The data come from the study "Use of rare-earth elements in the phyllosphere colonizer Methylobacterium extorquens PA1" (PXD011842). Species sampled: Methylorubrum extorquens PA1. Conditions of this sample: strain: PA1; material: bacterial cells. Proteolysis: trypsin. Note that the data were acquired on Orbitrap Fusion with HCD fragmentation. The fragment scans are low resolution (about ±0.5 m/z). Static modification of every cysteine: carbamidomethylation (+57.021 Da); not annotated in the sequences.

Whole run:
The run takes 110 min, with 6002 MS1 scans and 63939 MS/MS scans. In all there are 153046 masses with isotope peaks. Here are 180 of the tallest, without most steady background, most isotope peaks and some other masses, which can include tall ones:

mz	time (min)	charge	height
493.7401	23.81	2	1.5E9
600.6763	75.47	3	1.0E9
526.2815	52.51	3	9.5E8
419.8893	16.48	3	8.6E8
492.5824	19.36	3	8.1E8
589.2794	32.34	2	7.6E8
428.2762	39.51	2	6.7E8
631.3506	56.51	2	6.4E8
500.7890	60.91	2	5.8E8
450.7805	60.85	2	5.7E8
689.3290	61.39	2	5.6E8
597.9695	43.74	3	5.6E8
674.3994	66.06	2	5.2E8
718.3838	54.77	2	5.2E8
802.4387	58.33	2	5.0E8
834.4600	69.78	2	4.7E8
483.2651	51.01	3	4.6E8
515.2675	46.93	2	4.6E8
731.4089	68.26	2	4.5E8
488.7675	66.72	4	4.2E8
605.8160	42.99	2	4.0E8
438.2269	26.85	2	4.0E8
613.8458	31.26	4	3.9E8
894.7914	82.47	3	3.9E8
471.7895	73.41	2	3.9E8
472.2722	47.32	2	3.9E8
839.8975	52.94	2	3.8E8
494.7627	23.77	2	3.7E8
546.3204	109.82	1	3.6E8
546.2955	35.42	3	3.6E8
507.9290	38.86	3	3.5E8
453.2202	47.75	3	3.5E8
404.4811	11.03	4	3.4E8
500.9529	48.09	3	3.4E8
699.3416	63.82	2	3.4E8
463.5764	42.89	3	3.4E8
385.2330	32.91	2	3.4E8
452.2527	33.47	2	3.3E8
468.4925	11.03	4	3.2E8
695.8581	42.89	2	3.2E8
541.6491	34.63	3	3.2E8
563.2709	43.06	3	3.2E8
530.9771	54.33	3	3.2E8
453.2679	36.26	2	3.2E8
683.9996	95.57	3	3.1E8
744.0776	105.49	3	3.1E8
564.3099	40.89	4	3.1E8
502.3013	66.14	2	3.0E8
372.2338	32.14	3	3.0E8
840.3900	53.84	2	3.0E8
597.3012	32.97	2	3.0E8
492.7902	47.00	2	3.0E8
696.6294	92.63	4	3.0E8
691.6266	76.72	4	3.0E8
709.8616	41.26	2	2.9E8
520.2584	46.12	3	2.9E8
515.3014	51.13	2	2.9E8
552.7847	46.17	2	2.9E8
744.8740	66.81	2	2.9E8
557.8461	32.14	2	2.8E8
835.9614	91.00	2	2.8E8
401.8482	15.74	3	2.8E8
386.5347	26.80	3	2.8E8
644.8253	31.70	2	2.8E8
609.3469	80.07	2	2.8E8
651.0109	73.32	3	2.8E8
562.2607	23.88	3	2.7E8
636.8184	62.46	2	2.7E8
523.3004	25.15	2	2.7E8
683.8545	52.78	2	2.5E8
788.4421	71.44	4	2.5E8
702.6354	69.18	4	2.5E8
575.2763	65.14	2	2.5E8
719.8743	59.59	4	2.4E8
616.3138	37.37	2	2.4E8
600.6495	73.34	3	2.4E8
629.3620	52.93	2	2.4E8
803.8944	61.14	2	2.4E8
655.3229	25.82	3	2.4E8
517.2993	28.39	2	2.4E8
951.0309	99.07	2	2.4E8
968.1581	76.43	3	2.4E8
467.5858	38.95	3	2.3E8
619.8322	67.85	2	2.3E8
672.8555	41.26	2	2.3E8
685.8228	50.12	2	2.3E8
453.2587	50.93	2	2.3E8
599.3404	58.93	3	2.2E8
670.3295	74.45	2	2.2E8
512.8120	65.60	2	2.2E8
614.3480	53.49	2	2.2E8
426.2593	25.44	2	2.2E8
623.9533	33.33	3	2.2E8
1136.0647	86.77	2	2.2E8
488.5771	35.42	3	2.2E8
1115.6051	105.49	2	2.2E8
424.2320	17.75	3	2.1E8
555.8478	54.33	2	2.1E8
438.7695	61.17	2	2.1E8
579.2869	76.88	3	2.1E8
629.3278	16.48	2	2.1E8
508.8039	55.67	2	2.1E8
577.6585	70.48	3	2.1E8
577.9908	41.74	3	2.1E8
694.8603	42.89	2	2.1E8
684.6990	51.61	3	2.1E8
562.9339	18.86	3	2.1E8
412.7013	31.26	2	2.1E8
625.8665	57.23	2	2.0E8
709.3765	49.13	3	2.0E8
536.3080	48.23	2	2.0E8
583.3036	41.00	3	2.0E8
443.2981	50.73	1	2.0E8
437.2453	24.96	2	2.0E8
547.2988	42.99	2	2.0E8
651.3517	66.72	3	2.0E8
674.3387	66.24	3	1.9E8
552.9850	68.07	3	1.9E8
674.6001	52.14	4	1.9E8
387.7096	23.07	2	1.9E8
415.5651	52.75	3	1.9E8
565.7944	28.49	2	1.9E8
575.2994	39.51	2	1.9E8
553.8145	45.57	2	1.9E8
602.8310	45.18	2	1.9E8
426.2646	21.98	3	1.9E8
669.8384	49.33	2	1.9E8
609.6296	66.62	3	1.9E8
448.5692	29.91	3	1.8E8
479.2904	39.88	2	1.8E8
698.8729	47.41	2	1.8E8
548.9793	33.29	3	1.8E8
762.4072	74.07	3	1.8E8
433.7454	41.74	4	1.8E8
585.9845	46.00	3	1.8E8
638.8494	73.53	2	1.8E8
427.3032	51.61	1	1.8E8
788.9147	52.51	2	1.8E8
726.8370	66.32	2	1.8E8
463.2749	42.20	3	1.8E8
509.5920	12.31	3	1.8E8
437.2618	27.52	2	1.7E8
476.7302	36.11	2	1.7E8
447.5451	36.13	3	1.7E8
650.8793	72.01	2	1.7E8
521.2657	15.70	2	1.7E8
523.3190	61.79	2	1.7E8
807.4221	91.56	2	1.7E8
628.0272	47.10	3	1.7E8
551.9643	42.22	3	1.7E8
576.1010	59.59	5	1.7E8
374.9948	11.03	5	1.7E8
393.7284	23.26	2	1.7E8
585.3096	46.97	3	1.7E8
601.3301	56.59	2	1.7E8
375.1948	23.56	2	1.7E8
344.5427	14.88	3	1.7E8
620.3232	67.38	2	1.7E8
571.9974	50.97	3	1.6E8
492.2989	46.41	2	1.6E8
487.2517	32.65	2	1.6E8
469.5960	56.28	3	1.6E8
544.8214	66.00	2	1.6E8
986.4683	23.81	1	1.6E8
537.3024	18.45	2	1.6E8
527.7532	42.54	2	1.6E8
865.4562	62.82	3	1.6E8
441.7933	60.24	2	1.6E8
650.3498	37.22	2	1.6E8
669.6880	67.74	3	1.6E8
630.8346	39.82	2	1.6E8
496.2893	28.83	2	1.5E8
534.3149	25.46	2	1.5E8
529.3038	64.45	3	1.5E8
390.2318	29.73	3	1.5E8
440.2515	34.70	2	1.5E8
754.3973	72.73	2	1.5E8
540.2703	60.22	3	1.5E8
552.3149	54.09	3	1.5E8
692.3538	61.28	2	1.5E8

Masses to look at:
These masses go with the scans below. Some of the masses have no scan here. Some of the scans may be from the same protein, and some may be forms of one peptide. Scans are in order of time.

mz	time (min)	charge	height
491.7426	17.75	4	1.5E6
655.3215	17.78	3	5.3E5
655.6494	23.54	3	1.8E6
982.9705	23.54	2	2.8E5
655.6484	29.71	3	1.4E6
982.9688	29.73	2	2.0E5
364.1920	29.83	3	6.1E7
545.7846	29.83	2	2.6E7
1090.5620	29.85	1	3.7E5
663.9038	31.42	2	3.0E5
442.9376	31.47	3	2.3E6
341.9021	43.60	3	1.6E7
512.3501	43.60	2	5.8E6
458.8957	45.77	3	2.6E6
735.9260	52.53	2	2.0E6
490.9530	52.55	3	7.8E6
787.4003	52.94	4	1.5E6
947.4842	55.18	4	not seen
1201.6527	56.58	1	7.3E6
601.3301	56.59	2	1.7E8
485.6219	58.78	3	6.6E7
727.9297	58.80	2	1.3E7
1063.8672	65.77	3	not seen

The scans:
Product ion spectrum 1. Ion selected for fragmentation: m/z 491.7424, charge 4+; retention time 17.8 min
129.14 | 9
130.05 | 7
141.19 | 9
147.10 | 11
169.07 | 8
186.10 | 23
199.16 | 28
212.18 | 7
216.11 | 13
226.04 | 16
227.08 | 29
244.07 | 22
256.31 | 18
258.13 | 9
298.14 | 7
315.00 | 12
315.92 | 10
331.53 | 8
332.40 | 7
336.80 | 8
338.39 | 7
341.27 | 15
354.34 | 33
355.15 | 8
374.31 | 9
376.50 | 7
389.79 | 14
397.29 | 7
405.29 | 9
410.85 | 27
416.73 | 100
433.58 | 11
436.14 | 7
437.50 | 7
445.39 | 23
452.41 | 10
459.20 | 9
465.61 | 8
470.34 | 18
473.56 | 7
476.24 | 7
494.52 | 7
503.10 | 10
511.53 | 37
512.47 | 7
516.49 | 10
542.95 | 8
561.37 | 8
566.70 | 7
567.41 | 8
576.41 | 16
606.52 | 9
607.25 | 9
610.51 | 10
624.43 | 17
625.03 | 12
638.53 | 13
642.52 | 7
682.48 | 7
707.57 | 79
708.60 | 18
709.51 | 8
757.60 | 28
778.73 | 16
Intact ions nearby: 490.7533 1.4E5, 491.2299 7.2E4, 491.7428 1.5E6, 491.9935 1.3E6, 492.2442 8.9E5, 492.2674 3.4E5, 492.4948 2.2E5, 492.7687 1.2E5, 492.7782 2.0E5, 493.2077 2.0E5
Potential peptides:
* ANTQTSNPENEAPVHVQK (confidence 0.99)
From: Small ribosomal subunit protein uS9 (rpsI, A9W606, Methylorubrum extorquens)
Labelled peaks: 147.10 is y_1, 186.10 is b_2, 256.31 is y_4(2+), 354.34 is y_6(2+), 374.31 is y_3, 397.29 is b_4-H2O, 416.73 is y_11(3+), 494.52 is y_4-NH3, 511.53 is y_4 or y_9(2+), 516.49 is b_5, 610.51 is y_5, 624.43 is y_11(2+), 707.57 is y_6, 708.60 is y_6+i, 778.73 is y_7

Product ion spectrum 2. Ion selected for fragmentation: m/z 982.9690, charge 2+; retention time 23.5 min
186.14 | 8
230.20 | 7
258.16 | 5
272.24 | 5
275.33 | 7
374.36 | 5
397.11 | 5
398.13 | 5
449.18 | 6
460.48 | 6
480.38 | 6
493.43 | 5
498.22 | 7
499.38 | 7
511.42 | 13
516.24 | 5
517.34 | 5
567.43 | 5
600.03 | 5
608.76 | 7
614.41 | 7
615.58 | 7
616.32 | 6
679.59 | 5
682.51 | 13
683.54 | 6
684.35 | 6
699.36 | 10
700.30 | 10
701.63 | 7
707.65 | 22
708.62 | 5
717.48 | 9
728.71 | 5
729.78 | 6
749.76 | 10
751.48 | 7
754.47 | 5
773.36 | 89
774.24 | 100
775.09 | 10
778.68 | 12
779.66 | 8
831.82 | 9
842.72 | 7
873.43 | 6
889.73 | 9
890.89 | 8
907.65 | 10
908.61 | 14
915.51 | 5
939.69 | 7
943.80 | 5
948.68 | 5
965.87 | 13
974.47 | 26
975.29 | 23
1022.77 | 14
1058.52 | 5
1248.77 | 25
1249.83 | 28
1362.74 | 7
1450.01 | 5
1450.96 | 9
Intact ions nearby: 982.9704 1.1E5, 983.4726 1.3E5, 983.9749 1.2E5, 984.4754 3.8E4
Compared with scan 1, the neutral mass is about 0.98 Da heavier. Shared peaks include that scan's b_2, b_5, y_3, y_6 and y_7.
Potential peptides:
* ANTQTSNPEN(deam)EAPVHVQK (confidence 0.95)
From: Small ribosomal subunit protein uS9 (rpsI, A9W606, Methylorubrum extorquens)
Labelled peaks: 186.14 is b_2, 258.16 is y_2-NH3, 275.33 is y_2, 374.36 is y_3, 493.43 is y_4-H2O, 498.22 is b_5-H2O, 499.38 is b_5-NH3, 511.42 is y_4, 516.24 is b_5, 699.36 is b_7-H2O, 700.30 is b_7-NH3, 707.65 is y_6, 708.62 is y_6+i, 717.48 is b_7, 778.68 is y_7, 889.73 is y_8-H2O, 907.65 is y_8, 915.51 is a_9, 1022.77 is y_9, 1058.52 is b_10, 1248.77 is y_11, 1362.74 is y_12, 1450.01 is y_13

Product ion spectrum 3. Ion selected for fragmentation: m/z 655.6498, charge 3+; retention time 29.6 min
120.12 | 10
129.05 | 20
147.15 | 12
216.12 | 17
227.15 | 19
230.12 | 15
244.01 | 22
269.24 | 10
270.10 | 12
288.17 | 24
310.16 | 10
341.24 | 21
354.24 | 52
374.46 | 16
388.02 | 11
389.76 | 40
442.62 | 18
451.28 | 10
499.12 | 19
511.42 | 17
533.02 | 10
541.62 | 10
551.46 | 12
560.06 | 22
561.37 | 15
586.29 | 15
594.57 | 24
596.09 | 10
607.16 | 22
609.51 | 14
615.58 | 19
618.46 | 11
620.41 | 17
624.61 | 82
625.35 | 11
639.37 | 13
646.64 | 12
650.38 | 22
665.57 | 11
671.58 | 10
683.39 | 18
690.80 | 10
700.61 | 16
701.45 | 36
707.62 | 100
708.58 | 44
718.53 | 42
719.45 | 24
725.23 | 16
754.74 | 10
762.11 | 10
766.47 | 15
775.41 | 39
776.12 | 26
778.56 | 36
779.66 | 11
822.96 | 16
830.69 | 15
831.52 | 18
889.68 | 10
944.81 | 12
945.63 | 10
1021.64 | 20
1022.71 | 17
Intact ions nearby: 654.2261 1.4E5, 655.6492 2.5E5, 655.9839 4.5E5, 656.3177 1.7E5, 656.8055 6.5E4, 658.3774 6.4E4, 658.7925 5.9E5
Same neutral mass as scan 2, at another charge, but 6 min later. A modification may sit on another residue here, which would move the fragments between the two sites. Shared peaks include that scan's y_3, y_4, y_6 and y_7.
Potential peptides:
* AN(deam)TQTSNPENEAPVHVQK (confidence 0.95)
From: Small ribosomal subunit protein uS9 (rpsI, A9W606, Methylorubrum extorquens)
Labelled peaks: 147.15 is y_1, 288.17 is b_3, 354.24 is y_6(2+), 374.46 is y_3, 389.76 is y_7(2+), 511.42 is y_4, 586.29 is b_6-H2O, 594.57 is b_11(2+), 624.61 is y_11(2+), 701.45 is b_7-NH3, 707.62 is y_6, 708.58 is y_6+i, 718.53 is b_7, 719.45 is b_7+i, 725.23 is y_13(2+), 775.41 is y_14(2+), 778.56 is y_7, 779.66 is y_7+i, 1021.64 is y_9

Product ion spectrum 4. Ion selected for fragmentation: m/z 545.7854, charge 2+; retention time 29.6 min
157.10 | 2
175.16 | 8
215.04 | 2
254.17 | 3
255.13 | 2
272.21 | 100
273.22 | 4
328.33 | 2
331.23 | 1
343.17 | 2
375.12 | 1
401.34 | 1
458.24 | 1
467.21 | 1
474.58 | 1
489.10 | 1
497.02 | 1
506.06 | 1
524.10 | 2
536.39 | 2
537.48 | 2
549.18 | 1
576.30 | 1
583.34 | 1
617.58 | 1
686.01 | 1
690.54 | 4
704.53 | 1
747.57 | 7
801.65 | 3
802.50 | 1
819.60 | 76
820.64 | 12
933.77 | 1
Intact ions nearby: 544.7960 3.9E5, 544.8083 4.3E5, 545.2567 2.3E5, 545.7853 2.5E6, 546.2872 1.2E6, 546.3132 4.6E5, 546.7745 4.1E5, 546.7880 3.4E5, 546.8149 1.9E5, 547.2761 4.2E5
Potential peptides:
* EGFLTRDPR (confidence 0.90)
From: Small ribosomal subunit protein uS9 (rpsI, A9W606, Methylorubrum extorquens)
Labelled peaks: 175.16 is y_1, 254.17 is y_2-H2O, 272.21 is y_2, 801.65 is b_7-H2O, 819.60 is b_7, 820.64 is b_7+i

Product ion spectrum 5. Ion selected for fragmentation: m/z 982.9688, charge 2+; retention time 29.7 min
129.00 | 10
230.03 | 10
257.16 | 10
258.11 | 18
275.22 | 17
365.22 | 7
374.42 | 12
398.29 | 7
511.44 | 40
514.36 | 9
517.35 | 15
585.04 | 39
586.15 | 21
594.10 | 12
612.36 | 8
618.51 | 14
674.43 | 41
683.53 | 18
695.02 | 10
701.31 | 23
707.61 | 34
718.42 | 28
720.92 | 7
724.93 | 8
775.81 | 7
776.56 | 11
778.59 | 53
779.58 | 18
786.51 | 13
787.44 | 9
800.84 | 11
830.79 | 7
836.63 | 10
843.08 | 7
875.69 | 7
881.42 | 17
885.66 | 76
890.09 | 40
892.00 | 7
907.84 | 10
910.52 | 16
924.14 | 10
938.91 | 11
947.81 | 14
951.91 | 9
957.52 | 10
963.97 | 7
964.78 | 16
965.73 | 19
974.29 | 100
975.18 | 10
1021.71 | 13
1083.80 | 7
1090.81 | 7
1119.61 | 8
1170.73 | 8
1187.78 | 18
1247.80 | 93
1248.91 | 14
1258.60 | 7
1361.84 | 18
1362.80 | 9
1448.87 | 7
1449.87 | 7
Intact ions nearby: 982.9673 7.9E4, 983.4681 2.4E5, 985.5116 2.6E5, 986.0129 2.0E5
The same precursor as scan 2, but 6 min later. A modification may sit on another residue here, which would move the fragments between the two sites. The peaks in common include that scan's y_2, y_3, y_4, y_6 and y_7.
Potential peptides:
* AN(deam)TQTSNPENEAPVHVQK (confidence 0.95)
From: Small ribosomal subunit protein uS9 (rpsI, A9W606, Methylorubrum extorquens)
Labelled peaks: 275.22 is y_2, 374.42 is y_3, 398.29 is b_4-H2O, 511.44 is y_4, 517.35 is b_5, 701.31 is b_7-NH3, 707.61 is y_6, 718.42 is b_7, 724.93 is y_13(2+), 775.81 is y_14(2+), 778.59 is y_7, 779.58 is y_7+i, 890.09 is y_16(2+), 947.81 is y_17(2+), 974.29 is parent-H2O(2+), 1021.71 is y_9, 1170.73 is b_11-NH3, 1247.80 is y_11, 1248.91 is y_11+i, 1258.60 is b_12, 1361.84 is y_12, 1362.80 is y_12+i, 1448.87 is y_13, 1449.87 is y_13+i

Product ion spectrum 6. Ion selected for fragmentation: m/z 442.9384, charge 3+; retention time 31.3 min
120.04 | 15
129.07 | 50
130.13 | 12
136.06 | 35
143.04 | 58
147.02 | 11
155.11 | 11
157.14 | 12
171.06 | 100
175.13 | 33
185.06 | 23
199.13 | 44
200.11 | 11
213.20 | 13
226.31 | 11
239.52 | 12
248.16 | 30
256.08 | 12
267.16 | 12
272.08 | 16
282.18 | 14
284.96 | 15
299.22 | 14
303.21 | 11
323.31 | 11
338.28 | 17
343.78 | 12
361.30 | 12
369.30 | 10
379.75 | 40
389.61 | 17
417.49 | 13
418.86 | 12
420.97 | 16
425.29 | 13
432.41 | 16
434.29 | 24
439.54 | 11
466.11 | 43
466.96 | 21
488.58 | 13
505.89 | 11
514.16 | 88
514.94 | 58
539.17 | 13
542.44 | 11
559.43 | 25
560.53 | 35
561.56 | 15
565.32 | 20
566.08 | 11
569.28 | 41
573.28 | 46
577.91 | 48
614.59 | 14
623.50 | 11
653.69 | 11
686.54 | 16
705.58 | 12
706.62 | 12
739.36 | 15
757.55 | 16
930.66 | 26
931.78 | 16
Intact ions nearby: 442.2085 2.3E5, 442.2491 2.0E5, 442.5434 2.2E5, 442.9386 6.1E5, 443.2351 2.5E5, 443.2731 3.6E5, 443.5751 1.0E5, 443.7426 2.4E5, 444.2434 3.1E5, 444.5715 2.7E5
Potential peptides:
* VVTPPKSGSLITK (confidence 0.99)
From: 4-aminobutyrate aminotransferase (BK022_07610, A0A1S1P7B8, Methylorubrum extorquens)
Labelled peaks: 129.07 is y_1-H2O, 147.02 is y_1, 171.06 is a_2, 199.13 is b_2, 248.16 is y_2, 282.18 is b_3-H2O, 361.30 is y_3, 417.49 is y_8(2+), 466.11 is y_9(2+), 514.16 is y_10(2+), 565.32 is y_11(2+), 614.59 is y_12(2+), 705.58 is y_7, 930.66 is y_9, 931.78 is y_9+i

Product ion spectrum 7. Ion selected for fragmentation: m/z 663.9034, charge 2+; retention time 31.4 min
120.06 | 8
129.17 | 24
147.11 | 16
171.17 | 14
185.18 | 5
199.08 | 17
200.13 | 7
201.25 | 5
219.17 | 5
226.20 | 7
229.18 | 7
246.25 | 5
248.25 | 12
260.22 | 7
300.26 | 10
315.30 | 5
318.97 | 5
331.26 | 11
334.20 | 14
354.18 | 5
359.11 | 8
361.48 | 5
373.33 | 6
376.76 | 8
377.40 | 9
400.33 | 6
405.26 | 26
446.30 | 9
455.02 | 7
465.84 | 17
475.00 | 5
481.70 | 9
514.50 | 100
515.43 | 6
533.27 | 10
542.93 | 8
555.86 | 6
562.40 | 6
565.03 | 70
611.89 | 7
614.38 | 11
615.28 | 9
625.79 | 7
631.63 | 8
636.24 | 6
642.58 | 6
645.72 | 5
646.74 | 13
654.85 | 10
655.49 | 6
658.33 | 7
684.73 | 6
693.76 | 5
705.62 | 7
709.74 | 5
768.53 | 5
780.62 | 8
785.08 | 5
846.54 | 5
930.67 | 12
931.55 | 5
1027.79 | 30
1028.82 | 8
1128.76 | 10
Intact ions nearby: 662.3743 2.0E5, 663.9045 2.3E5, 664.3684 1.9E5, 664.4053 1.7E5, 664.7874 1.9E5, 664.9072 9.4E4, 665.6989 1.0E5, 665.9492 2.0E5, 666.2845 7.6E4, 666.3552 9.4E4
Same neutral mass as scan 6, in a different charge state and at about the same time. Recurring here: scan 6's y_1, y_2, y_7, y_9, y_9(2+), y_10(2+), y_11(2+) and y_12(2+).
Potential peptides:
* VVTPPKSGSLITK (confidence 0.99)
From: 4-aminobutyrate aminotransferase (BK022_07610, A0A1S1P7B8, Methylorubrum extorquens)
Labelled peaks: 129.17 is y_1-H2O, 147.11 is y_1, 171.17 is a_2, 199.08 is b_2, 248.25 is y_2, 300.26 is b_3, 465.84 is y_9(2+), 514.50 is y_10(2+), 565.03 is y_11(2+), 614.38 is y_12(2+), 654.85 is parent-H2O(2+), 705.62 is y_7, 930.67 is y_9, 931.55 is y_9+i, 1027.79 is y_10, 1028.82 is y_10+i, 1128.76 is y_11

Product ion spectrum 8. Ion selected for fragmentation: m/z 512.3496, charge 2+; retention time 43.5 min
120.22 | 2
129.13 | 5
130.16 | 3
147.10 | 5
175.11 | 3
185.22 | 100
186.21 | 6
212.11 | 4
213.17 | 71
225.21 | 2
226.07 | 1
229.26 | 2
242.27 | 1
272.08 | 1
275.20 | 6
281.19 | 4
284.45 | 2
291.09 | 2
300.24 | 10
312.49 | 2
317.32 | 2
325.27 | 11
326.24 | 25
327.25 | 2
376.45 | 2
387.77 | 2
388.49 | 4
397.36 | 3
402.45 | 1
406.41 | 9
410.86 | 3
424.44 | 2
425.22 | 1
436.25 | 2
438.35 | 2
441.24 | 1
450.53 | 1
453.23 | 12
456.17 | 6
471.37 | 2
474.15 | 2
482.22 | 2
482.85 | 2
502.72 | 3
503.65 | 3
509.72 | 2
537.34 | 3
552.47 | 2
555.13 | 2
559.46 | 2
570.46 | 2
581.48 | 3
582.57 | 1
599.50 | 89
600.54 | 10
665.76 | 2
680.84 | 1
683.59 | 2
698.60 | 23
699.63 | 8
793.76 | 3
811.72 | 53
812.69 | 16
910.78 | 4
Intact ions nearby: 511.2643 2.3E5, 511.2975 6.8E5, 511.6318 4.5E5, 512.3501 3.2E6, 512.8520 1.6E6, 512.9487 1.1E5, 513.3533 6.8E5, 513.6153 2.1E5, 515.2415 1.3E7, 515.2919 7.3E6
Potential peptides:
* LVIVPNLKK (confidence 0.99)
From: 4-aminobutyrate aminotransferase (BK022_07610, A0A1S1P7B8, Methylorubrum extorquens)
Labelled peaks: 129.13 is y_1-H2O, 147.10 is y_1, 185.22 is a_2, 213.17 is b_2, 275.20 is y_2, 300.24 is y_5(2+), 326.24 is b_3, 388.49 is y_3, 406.41 is y_7(2+), 456.17 is y_8(2+), 581.48 is y_5-H2O, 599.50 is y_5, 600.54 is y_5+i, 698.60 is y_6, 699.63 is y_6+i, 811.72 is y_7, 812.69 is y_7+i, 910.78 is y_8

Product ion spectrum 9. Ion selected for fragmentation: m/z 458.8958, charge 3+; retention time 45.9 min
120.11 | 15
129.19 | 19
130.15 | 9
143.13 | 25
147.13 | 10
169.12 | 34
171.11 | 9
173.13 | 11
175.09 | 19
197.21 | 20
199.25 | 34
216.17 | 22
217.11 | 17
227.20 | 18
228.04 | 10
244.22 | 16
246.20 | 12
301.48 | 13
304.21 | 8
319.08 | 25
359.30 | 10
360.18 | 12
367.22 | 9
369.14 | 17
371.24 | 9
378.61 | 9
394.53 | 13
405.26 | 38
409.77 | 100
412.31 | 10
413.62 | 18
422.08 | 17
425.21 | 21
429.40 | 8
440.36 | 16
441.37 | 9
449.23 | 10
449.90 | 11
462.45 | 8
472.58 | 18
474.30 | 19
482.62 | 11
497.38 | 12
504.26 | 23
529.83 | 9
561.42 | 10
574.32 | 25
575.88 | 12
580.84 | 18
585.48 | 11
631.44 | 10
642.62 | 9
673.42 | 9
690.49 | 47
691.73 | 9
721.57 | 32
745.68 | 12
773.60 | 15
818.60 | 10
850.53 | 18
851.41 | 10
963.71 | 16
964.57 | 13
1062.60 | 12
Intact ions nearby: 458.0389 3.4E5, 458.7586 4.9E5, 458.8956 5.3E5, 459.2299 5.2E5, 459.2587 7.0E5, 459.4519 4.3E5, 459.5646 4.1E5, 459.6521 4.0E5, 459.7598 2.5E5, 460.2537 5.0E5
Potential peptides: unassigned

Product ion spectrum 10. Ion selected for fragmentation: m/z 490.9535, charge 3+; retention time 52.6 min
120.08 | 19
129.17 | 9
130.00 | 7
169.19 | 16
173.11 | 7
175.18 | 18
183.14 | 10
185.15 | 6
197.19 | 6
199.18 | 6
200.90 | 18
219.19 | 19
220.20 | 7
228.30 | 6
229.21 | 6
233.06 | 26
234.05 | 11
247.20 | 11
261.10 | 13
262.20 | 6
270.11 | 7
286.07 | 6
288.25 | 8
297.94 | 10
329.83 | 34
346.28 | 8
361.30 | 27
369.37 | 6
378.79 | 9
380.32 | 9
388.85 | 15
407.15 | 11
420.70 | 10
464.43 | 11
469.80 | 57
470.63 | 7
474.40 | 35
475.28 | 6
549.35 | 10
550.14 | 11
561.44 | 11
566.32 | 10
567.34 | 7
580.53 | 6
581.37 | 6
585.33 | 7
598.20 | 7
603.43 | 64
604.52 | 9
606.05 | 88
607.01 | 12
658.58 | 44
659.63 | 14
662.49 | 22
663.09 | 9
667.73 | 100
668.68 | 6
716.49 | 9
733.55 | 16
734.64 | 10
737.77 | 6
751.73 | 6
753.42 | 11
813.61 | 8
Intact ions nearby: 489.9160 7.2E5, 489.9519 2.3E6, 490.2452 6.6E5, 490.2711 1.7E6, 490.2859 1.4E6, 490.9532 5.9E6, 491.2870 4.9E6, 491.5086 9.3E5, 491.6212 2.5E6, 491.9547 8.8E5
Potential peptides:
* M(ox)ILRQPLEIVSR (confidence 0.99)
From: Small ribosomal subunit protein uS9 (rpsI, A9W606, Methylorubrum extorquens)
Labelled peaks: 120.08 is a_1, 175.18 is y_1, 261.10 is b_2, 329.83 is b_5(2+), 346.28 is a_3, 361.30 is y_3, 369.37 is b_6-H2O(2+), 474.40 is y_4, 475.28 is y_4+i, 549.35 is y_9(2+), 585.33 is y_5-H2O, 603.43 is y_5, 604.52 is y_5+i, 606.05 is y_10(2+), 658.58 is b_5, 659.63 is b_5+i, 662.49 is y_11(2+), 716.49 is y_6, 813.61 is y_7

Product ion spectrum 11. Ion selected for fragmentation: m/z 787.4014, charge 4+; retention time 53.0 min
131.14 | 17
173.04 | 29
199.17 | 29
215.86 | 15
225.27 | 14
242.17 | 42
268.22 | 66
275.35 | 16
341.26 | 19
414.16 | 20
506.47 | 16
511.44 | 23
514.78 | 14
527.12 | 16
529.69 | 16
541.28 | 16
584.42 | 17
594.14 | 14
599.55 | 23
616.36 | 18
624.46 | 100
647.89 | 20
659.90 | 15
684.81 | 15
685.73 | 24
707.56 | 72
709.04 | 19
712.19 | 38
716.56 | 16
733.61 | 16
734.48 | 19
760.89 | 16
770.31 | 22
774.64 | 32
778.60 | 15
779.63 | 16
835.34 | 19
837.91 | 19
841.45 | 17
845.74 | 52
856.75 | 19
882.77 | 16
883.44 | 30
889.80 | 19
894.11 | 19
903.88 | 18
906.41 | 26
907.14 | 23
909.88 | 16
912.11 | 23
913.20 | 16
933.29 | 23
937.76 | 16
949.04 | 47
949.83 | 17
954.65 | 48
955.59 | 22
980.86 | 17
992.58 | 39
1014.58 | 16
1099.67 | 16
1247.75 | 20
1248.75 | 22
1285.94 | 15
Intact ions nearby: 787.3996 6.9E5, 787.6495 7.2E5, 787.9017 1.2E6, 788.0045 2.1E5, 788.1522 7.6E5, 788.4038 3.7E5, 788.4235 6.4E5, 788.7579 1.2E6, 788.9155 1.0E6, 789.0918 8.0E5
Compared with scan 1, the neutral mass is about 1182.64 Da heavier. Recurring here: scan 1's y_6, y_7 and y_11(2+).
Potential peptides:
* ATLQSLADLNRANTQTSNPENEAPVHVQK (confidence 0.99)
From: Small ribosomal subunit protein uS9 (rpsI, A9W606, Methylorubrum extorquens)
Labelled peaks: 173.04 is b_2, 268.22 is b_3-H2O, 275.35 is y_2, 414.16 is b_4, 511.44 is y_4 or y_9(2+), 624.46 is y_11(2+), 684.81 is b_13(2+), 707.56 is y_6, 778.60 is y_7, 912.11 is y_25(3+), 954.65 is y_26(3+), 992.58 is y_27(3+), 1247.75 is y_11

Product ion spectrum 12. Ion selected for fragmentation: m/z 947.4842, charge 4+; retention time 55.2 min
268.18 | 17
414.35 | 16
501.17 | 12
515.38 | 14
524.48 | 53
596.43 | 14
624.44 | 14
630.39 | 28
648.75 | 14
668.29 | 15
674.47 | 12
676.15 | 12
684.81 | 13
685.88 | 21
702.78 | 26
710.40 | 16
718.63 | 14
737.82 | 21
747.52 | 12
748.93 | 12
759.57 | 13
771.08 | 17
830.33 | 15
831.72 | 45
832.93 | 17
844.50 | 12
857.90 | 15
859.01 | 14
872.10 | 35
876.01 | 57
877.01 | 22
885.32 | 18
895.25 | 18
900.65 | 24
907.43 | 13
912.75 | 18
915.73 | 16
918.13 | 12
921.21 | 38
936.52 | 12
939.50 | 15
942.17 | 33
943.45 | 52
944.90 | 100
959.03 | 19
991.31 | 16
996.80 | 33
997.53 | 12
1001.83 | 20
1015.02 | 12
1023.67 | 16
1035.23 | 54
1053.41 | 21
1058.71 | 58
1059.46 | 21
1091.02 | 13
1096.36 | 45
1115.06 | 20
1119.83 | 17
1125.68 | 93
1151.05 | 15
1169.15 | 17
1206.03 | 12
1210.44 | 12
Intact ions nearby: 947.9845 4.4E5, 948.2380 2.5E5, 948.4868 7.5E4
Against scan 11, this peptide measures about 640.33 Da heavier. Shared peaks include scan 11's b_13(2+). Moved by the same mass, divided by the ion's charge: that scan's y_11(2+) to 944.90 (y_17(2+) here), y_25(3+) to 1125.68 (y_31(3+) here).
Potential peptides:
* ATLQSLADLNRANTQTSNPENEAPVHVQKLDAQGR (confidence 0.90)
From: Small ribosomal subunit protein uS9 (rpsI, A9W606, Methylorubrum extorquens)
Labelled peaks: 268.18 is b_3-H2O, 501.17 is b_5, 596.43 is b_6-H2O, 668.29 is y_18(3+) or b_7-NH3, 674.47 is y_12(2+), 684.81 is b_13(2+), 831.72 is y_15(2+), 921.21 is y_25(3+), 944.90 is y_17(2+), 959.03 is y_26(3+), 996.80 is y_27(3+), 997.53 is y_9-NH3, 1001.83 is y_18(2+), 1035.23 is y_28(3+), 1058.71 is y_29(3+), 1096.36 is y_30(3+), 1125.68 is y_31(3+), 1210.44 is y_22(2+)

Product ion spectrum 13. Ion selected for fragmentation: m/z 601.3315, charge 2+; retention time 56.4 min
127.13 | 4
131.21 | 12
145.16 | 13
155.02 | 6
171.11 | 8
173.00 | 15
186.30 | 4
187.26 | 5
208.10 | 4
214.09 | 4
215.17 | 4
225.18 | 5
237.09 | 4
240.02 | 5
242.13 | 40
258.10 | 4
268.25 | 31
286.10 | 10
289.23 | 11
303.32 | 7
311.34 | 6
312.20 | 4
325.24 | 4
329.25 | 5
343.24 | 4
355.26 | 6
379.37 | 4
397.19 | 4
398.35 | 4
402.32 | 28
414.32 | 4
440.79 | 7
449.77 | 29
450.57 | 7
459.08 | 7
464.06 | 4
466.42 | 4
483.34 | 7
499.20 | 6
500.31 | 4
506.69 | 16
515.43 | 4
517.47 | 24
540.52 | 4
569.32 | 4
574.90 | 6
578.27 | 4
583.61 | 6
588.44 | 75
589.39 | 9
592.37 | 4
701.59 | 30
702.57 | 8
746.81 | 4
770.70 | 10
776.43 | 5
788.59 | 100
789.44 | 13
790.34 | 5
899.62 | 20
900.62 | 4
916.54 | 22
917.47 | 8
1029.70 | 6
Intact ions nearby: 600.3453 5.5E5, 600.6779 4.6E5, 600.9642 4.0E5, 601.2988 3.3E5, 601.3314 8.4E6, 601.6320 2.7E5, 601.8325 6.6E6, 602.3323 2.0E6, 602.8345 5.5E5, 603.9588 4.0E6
Potential peptides:
* ATLQSLADLNR (confidence 0.99)
From: Small ribosomal subunit protein uS9 (rpsI, A9W606, Methylorubrum extorquens)
Labelled peaks: 145.16 is a_2, 155.02 is b_2-H2O, 173.00 is b_2, 258.10 is a_3, 268.25 is b_3-H2O, 286.10 is b_3, 289.23 is y_2, 397.19 is b_4-NH3, 402.32 is y_3, 414.32 is b_4, 449.77 is y_8-H2O(2+), 483.34 is b_5-H2O, 515.43 is y_9(2+), 517.47 is y_4, 588.44 is y_5, 589.39 is y_5+i, 701.59 is y_6, 702.57 is y_6+i, 788.59 is y_7, 789.44 is y_7+i, 899.62 is y_8-NH3, 900.62 is y_8-NH3+i, 916.54 is y_8, 917.47 is y_8+i, 1029.70 is y_9

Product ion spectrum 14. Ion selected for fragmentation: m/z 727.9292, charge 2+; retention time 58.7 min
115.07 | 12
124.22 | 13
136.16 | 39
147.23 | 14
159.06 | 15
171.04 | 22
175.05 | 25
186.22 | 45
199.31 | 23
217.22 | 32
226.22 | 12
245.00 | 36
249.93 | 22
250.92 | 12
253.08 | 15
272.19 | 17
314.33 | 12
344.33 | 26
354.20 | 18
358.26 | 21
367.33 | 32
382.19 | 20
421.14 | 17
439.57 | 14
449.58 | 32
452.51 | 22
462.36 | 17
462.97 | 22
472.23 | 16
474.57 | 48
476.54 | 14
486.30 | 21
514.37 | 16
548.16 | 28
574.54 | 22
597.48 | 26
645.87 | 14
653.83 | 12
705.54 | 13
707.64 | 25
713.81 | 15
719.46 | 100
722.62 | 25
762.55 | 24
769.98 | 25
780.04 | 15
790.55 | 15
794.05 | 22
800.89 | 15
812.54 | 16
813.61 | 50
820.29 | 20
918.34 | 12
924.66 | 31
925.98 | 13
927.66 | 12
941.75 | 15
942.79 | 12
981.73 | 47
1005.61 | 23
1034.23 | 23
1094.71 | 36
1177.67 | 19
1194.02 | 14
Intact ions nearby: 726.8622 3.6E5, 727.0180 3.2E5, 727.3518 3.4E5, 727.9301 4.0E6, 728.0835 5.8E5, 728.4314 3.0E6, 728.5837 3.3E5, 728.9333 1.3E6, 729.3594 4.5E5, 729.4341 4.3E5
Relative to scan 10, the neutral mass is about 15.99 Da lighter. The peaks in common include scan 10's y_1, y_4 and y_7. Moved by the same mass: that scan's b_2 to 245.00.
Potential peptides:
* MILRQPLEIVSR (confidence 0.99)
From: Small ribosomal subunit protein uS9 (rpsI, A9W606, Methylorubrum extorquens)
Labelled peaks: 175.05 is y_1, 217.22 is a_2, 245.00 is b_2, 344.33 is y_3-NH3, 358.26 is b_3, 474.57 is y_4, 486.30 is a_4, 514.37 is b_4, 813.61 is y_7, 941.75 is y_8, 981.73 is b_8, 1094.71 is b_9

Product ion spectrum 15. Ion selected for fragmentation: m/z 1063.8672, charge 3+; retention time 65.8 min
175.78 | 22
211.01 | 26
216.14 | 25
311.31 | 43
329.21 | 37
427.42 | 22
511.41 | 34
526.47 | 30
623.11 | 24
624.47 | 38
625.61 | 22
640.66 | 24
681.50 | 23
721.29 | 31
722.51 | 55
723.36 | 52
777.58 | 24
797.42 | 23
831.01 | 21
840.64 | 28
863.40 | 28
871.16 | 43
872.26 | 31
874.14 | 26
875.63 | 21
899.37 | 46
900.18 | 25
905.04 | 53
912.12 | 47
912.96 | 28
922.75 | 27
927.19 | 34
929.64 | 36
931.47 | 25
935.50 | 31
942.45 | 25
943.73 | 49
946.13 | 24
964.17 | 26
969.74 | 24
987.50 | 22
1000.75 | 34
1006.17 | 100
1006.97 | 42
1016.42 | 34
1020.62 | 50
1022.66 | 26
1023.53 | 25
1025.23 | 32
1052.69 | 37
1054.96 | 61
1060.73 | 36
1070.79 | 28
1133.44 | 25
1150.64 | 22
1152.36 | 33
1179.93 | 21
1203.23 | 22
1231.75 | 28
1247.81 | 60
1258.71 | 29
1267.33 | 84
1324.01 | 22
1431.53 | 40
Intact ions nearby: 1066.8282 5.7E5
Potential peptides:
* (carb)-ATLQSLADLNRANTQTSNPENEAPVHVQK (confidence 0.25)
* something else (confidence 0.75)
From: Small ribosomal subunit protein uS9 (rpsI, A9W606, Methylorubrum extorquens), if the peptide is right
Labelled peaks: 216.14 is b_2, 329.21 is b_3, 511.41 is y_4, 624.47 is y_11(2+), 681.50 is y_12(2+), 912.12 is y_25(3+), 1020.62 is b_19(2+), 1060.73 is y_19(2+), 1070.79 is b_10, 1150.64 is y_10, 1231.75 is y_22(2+), 1247.81 is y_11, 1267.33 is y_23(2+), 1324.01 is y_24(2+), 1431.53 is y_26(2+)

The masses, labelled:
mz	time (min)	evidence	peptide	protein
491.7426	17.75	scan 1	ANTQTSNPENEAPVHVQK	rpsI
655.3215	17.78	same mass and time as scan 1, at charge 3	ANTQTSNPENEAPVHVQK	rpsI
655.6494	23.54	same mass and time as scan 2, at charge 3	ANTQTSNPEN(deam)EAPVHVQK	rpsI
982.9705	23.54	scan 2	ANTQTSNPEN(deam)EAPVHVQK	rpsI
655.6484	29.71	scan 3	AN(deam)TQTSNPENEAPVHVQK	rpsI
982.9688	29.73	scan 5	AN(deam)TQTSNPENEAPVHVQK	rpsI
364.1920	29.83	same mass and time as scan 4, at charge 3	EGFLTRDPR	rpsI
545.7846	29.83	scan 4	EGFLTRDPR	rpsI
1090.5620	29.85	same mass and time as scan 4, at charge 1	EGFLTRDPR	rpsI
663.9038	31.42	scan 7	VVTPPKSGSLITK	4-aminobutyrate aminotransferase (A0A1S1P7B8)
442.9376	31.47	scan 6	VVTPPKSGSLITK	4-aminobutyrate aminotransferase (A0A1S1P7B8)
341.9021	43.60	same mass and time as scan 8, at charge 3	LVIVPNLKK	4-aminobutyrate aminotransferase (A0A1S1P7B8)
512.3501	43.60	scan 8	LVIVPNLKK	4-aminobutyrate aminotransferase (A0A1S1P7B8)
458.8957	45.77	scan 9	unlabelled	-
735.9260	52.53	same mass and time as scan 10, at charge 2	M(ox)ILRQPLEIVSR	rpsI
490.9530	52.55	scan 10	M(ox)ILRQPLEIVSR	rpsI
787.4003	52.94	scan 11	ATLQSLADLNRANTQTSNPENEAPVHVQK	rpsI
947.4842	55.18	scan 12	ATLQSLADLNRANTQTSNPENEAPVHVQKLDAQGR	rpsI
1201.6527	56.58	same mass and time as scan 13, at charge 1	ATLQSLADLNR	rpsI
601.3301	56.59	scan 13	ATLQSLADLNR	rpsI
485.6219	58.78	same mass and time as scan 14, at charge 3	MILRQPLEIVSR	rpsI
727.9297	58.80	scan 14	MILRQPLEIVSR	rpsI
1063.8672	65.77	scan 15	(carb)-ATLQSLADLNRANTQTSNPENEAPVHVQK (only a guess)	rpsI, if the peptide is right

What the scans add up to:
- Scans 1, 2, 3, 4, 5, 10, 11, 12, 13 and 14: 6 peptides of Small ribosomal subunit protein uS9 (rpsI, A9W606, Methylorubrum extorquens). These scans cover residues 2-36, 77-88 and 132-140 of its 161 residues. Scan 15 may belong here too.
- Scans 6, 7 and 8: 2 peptides of 4-aminobutyrate aminotransferase (BK022_07610, A0A1S1P7B8, Methylorubrum extorquens). These scans cover residues 53-61 and 73-85 of its 157 residues.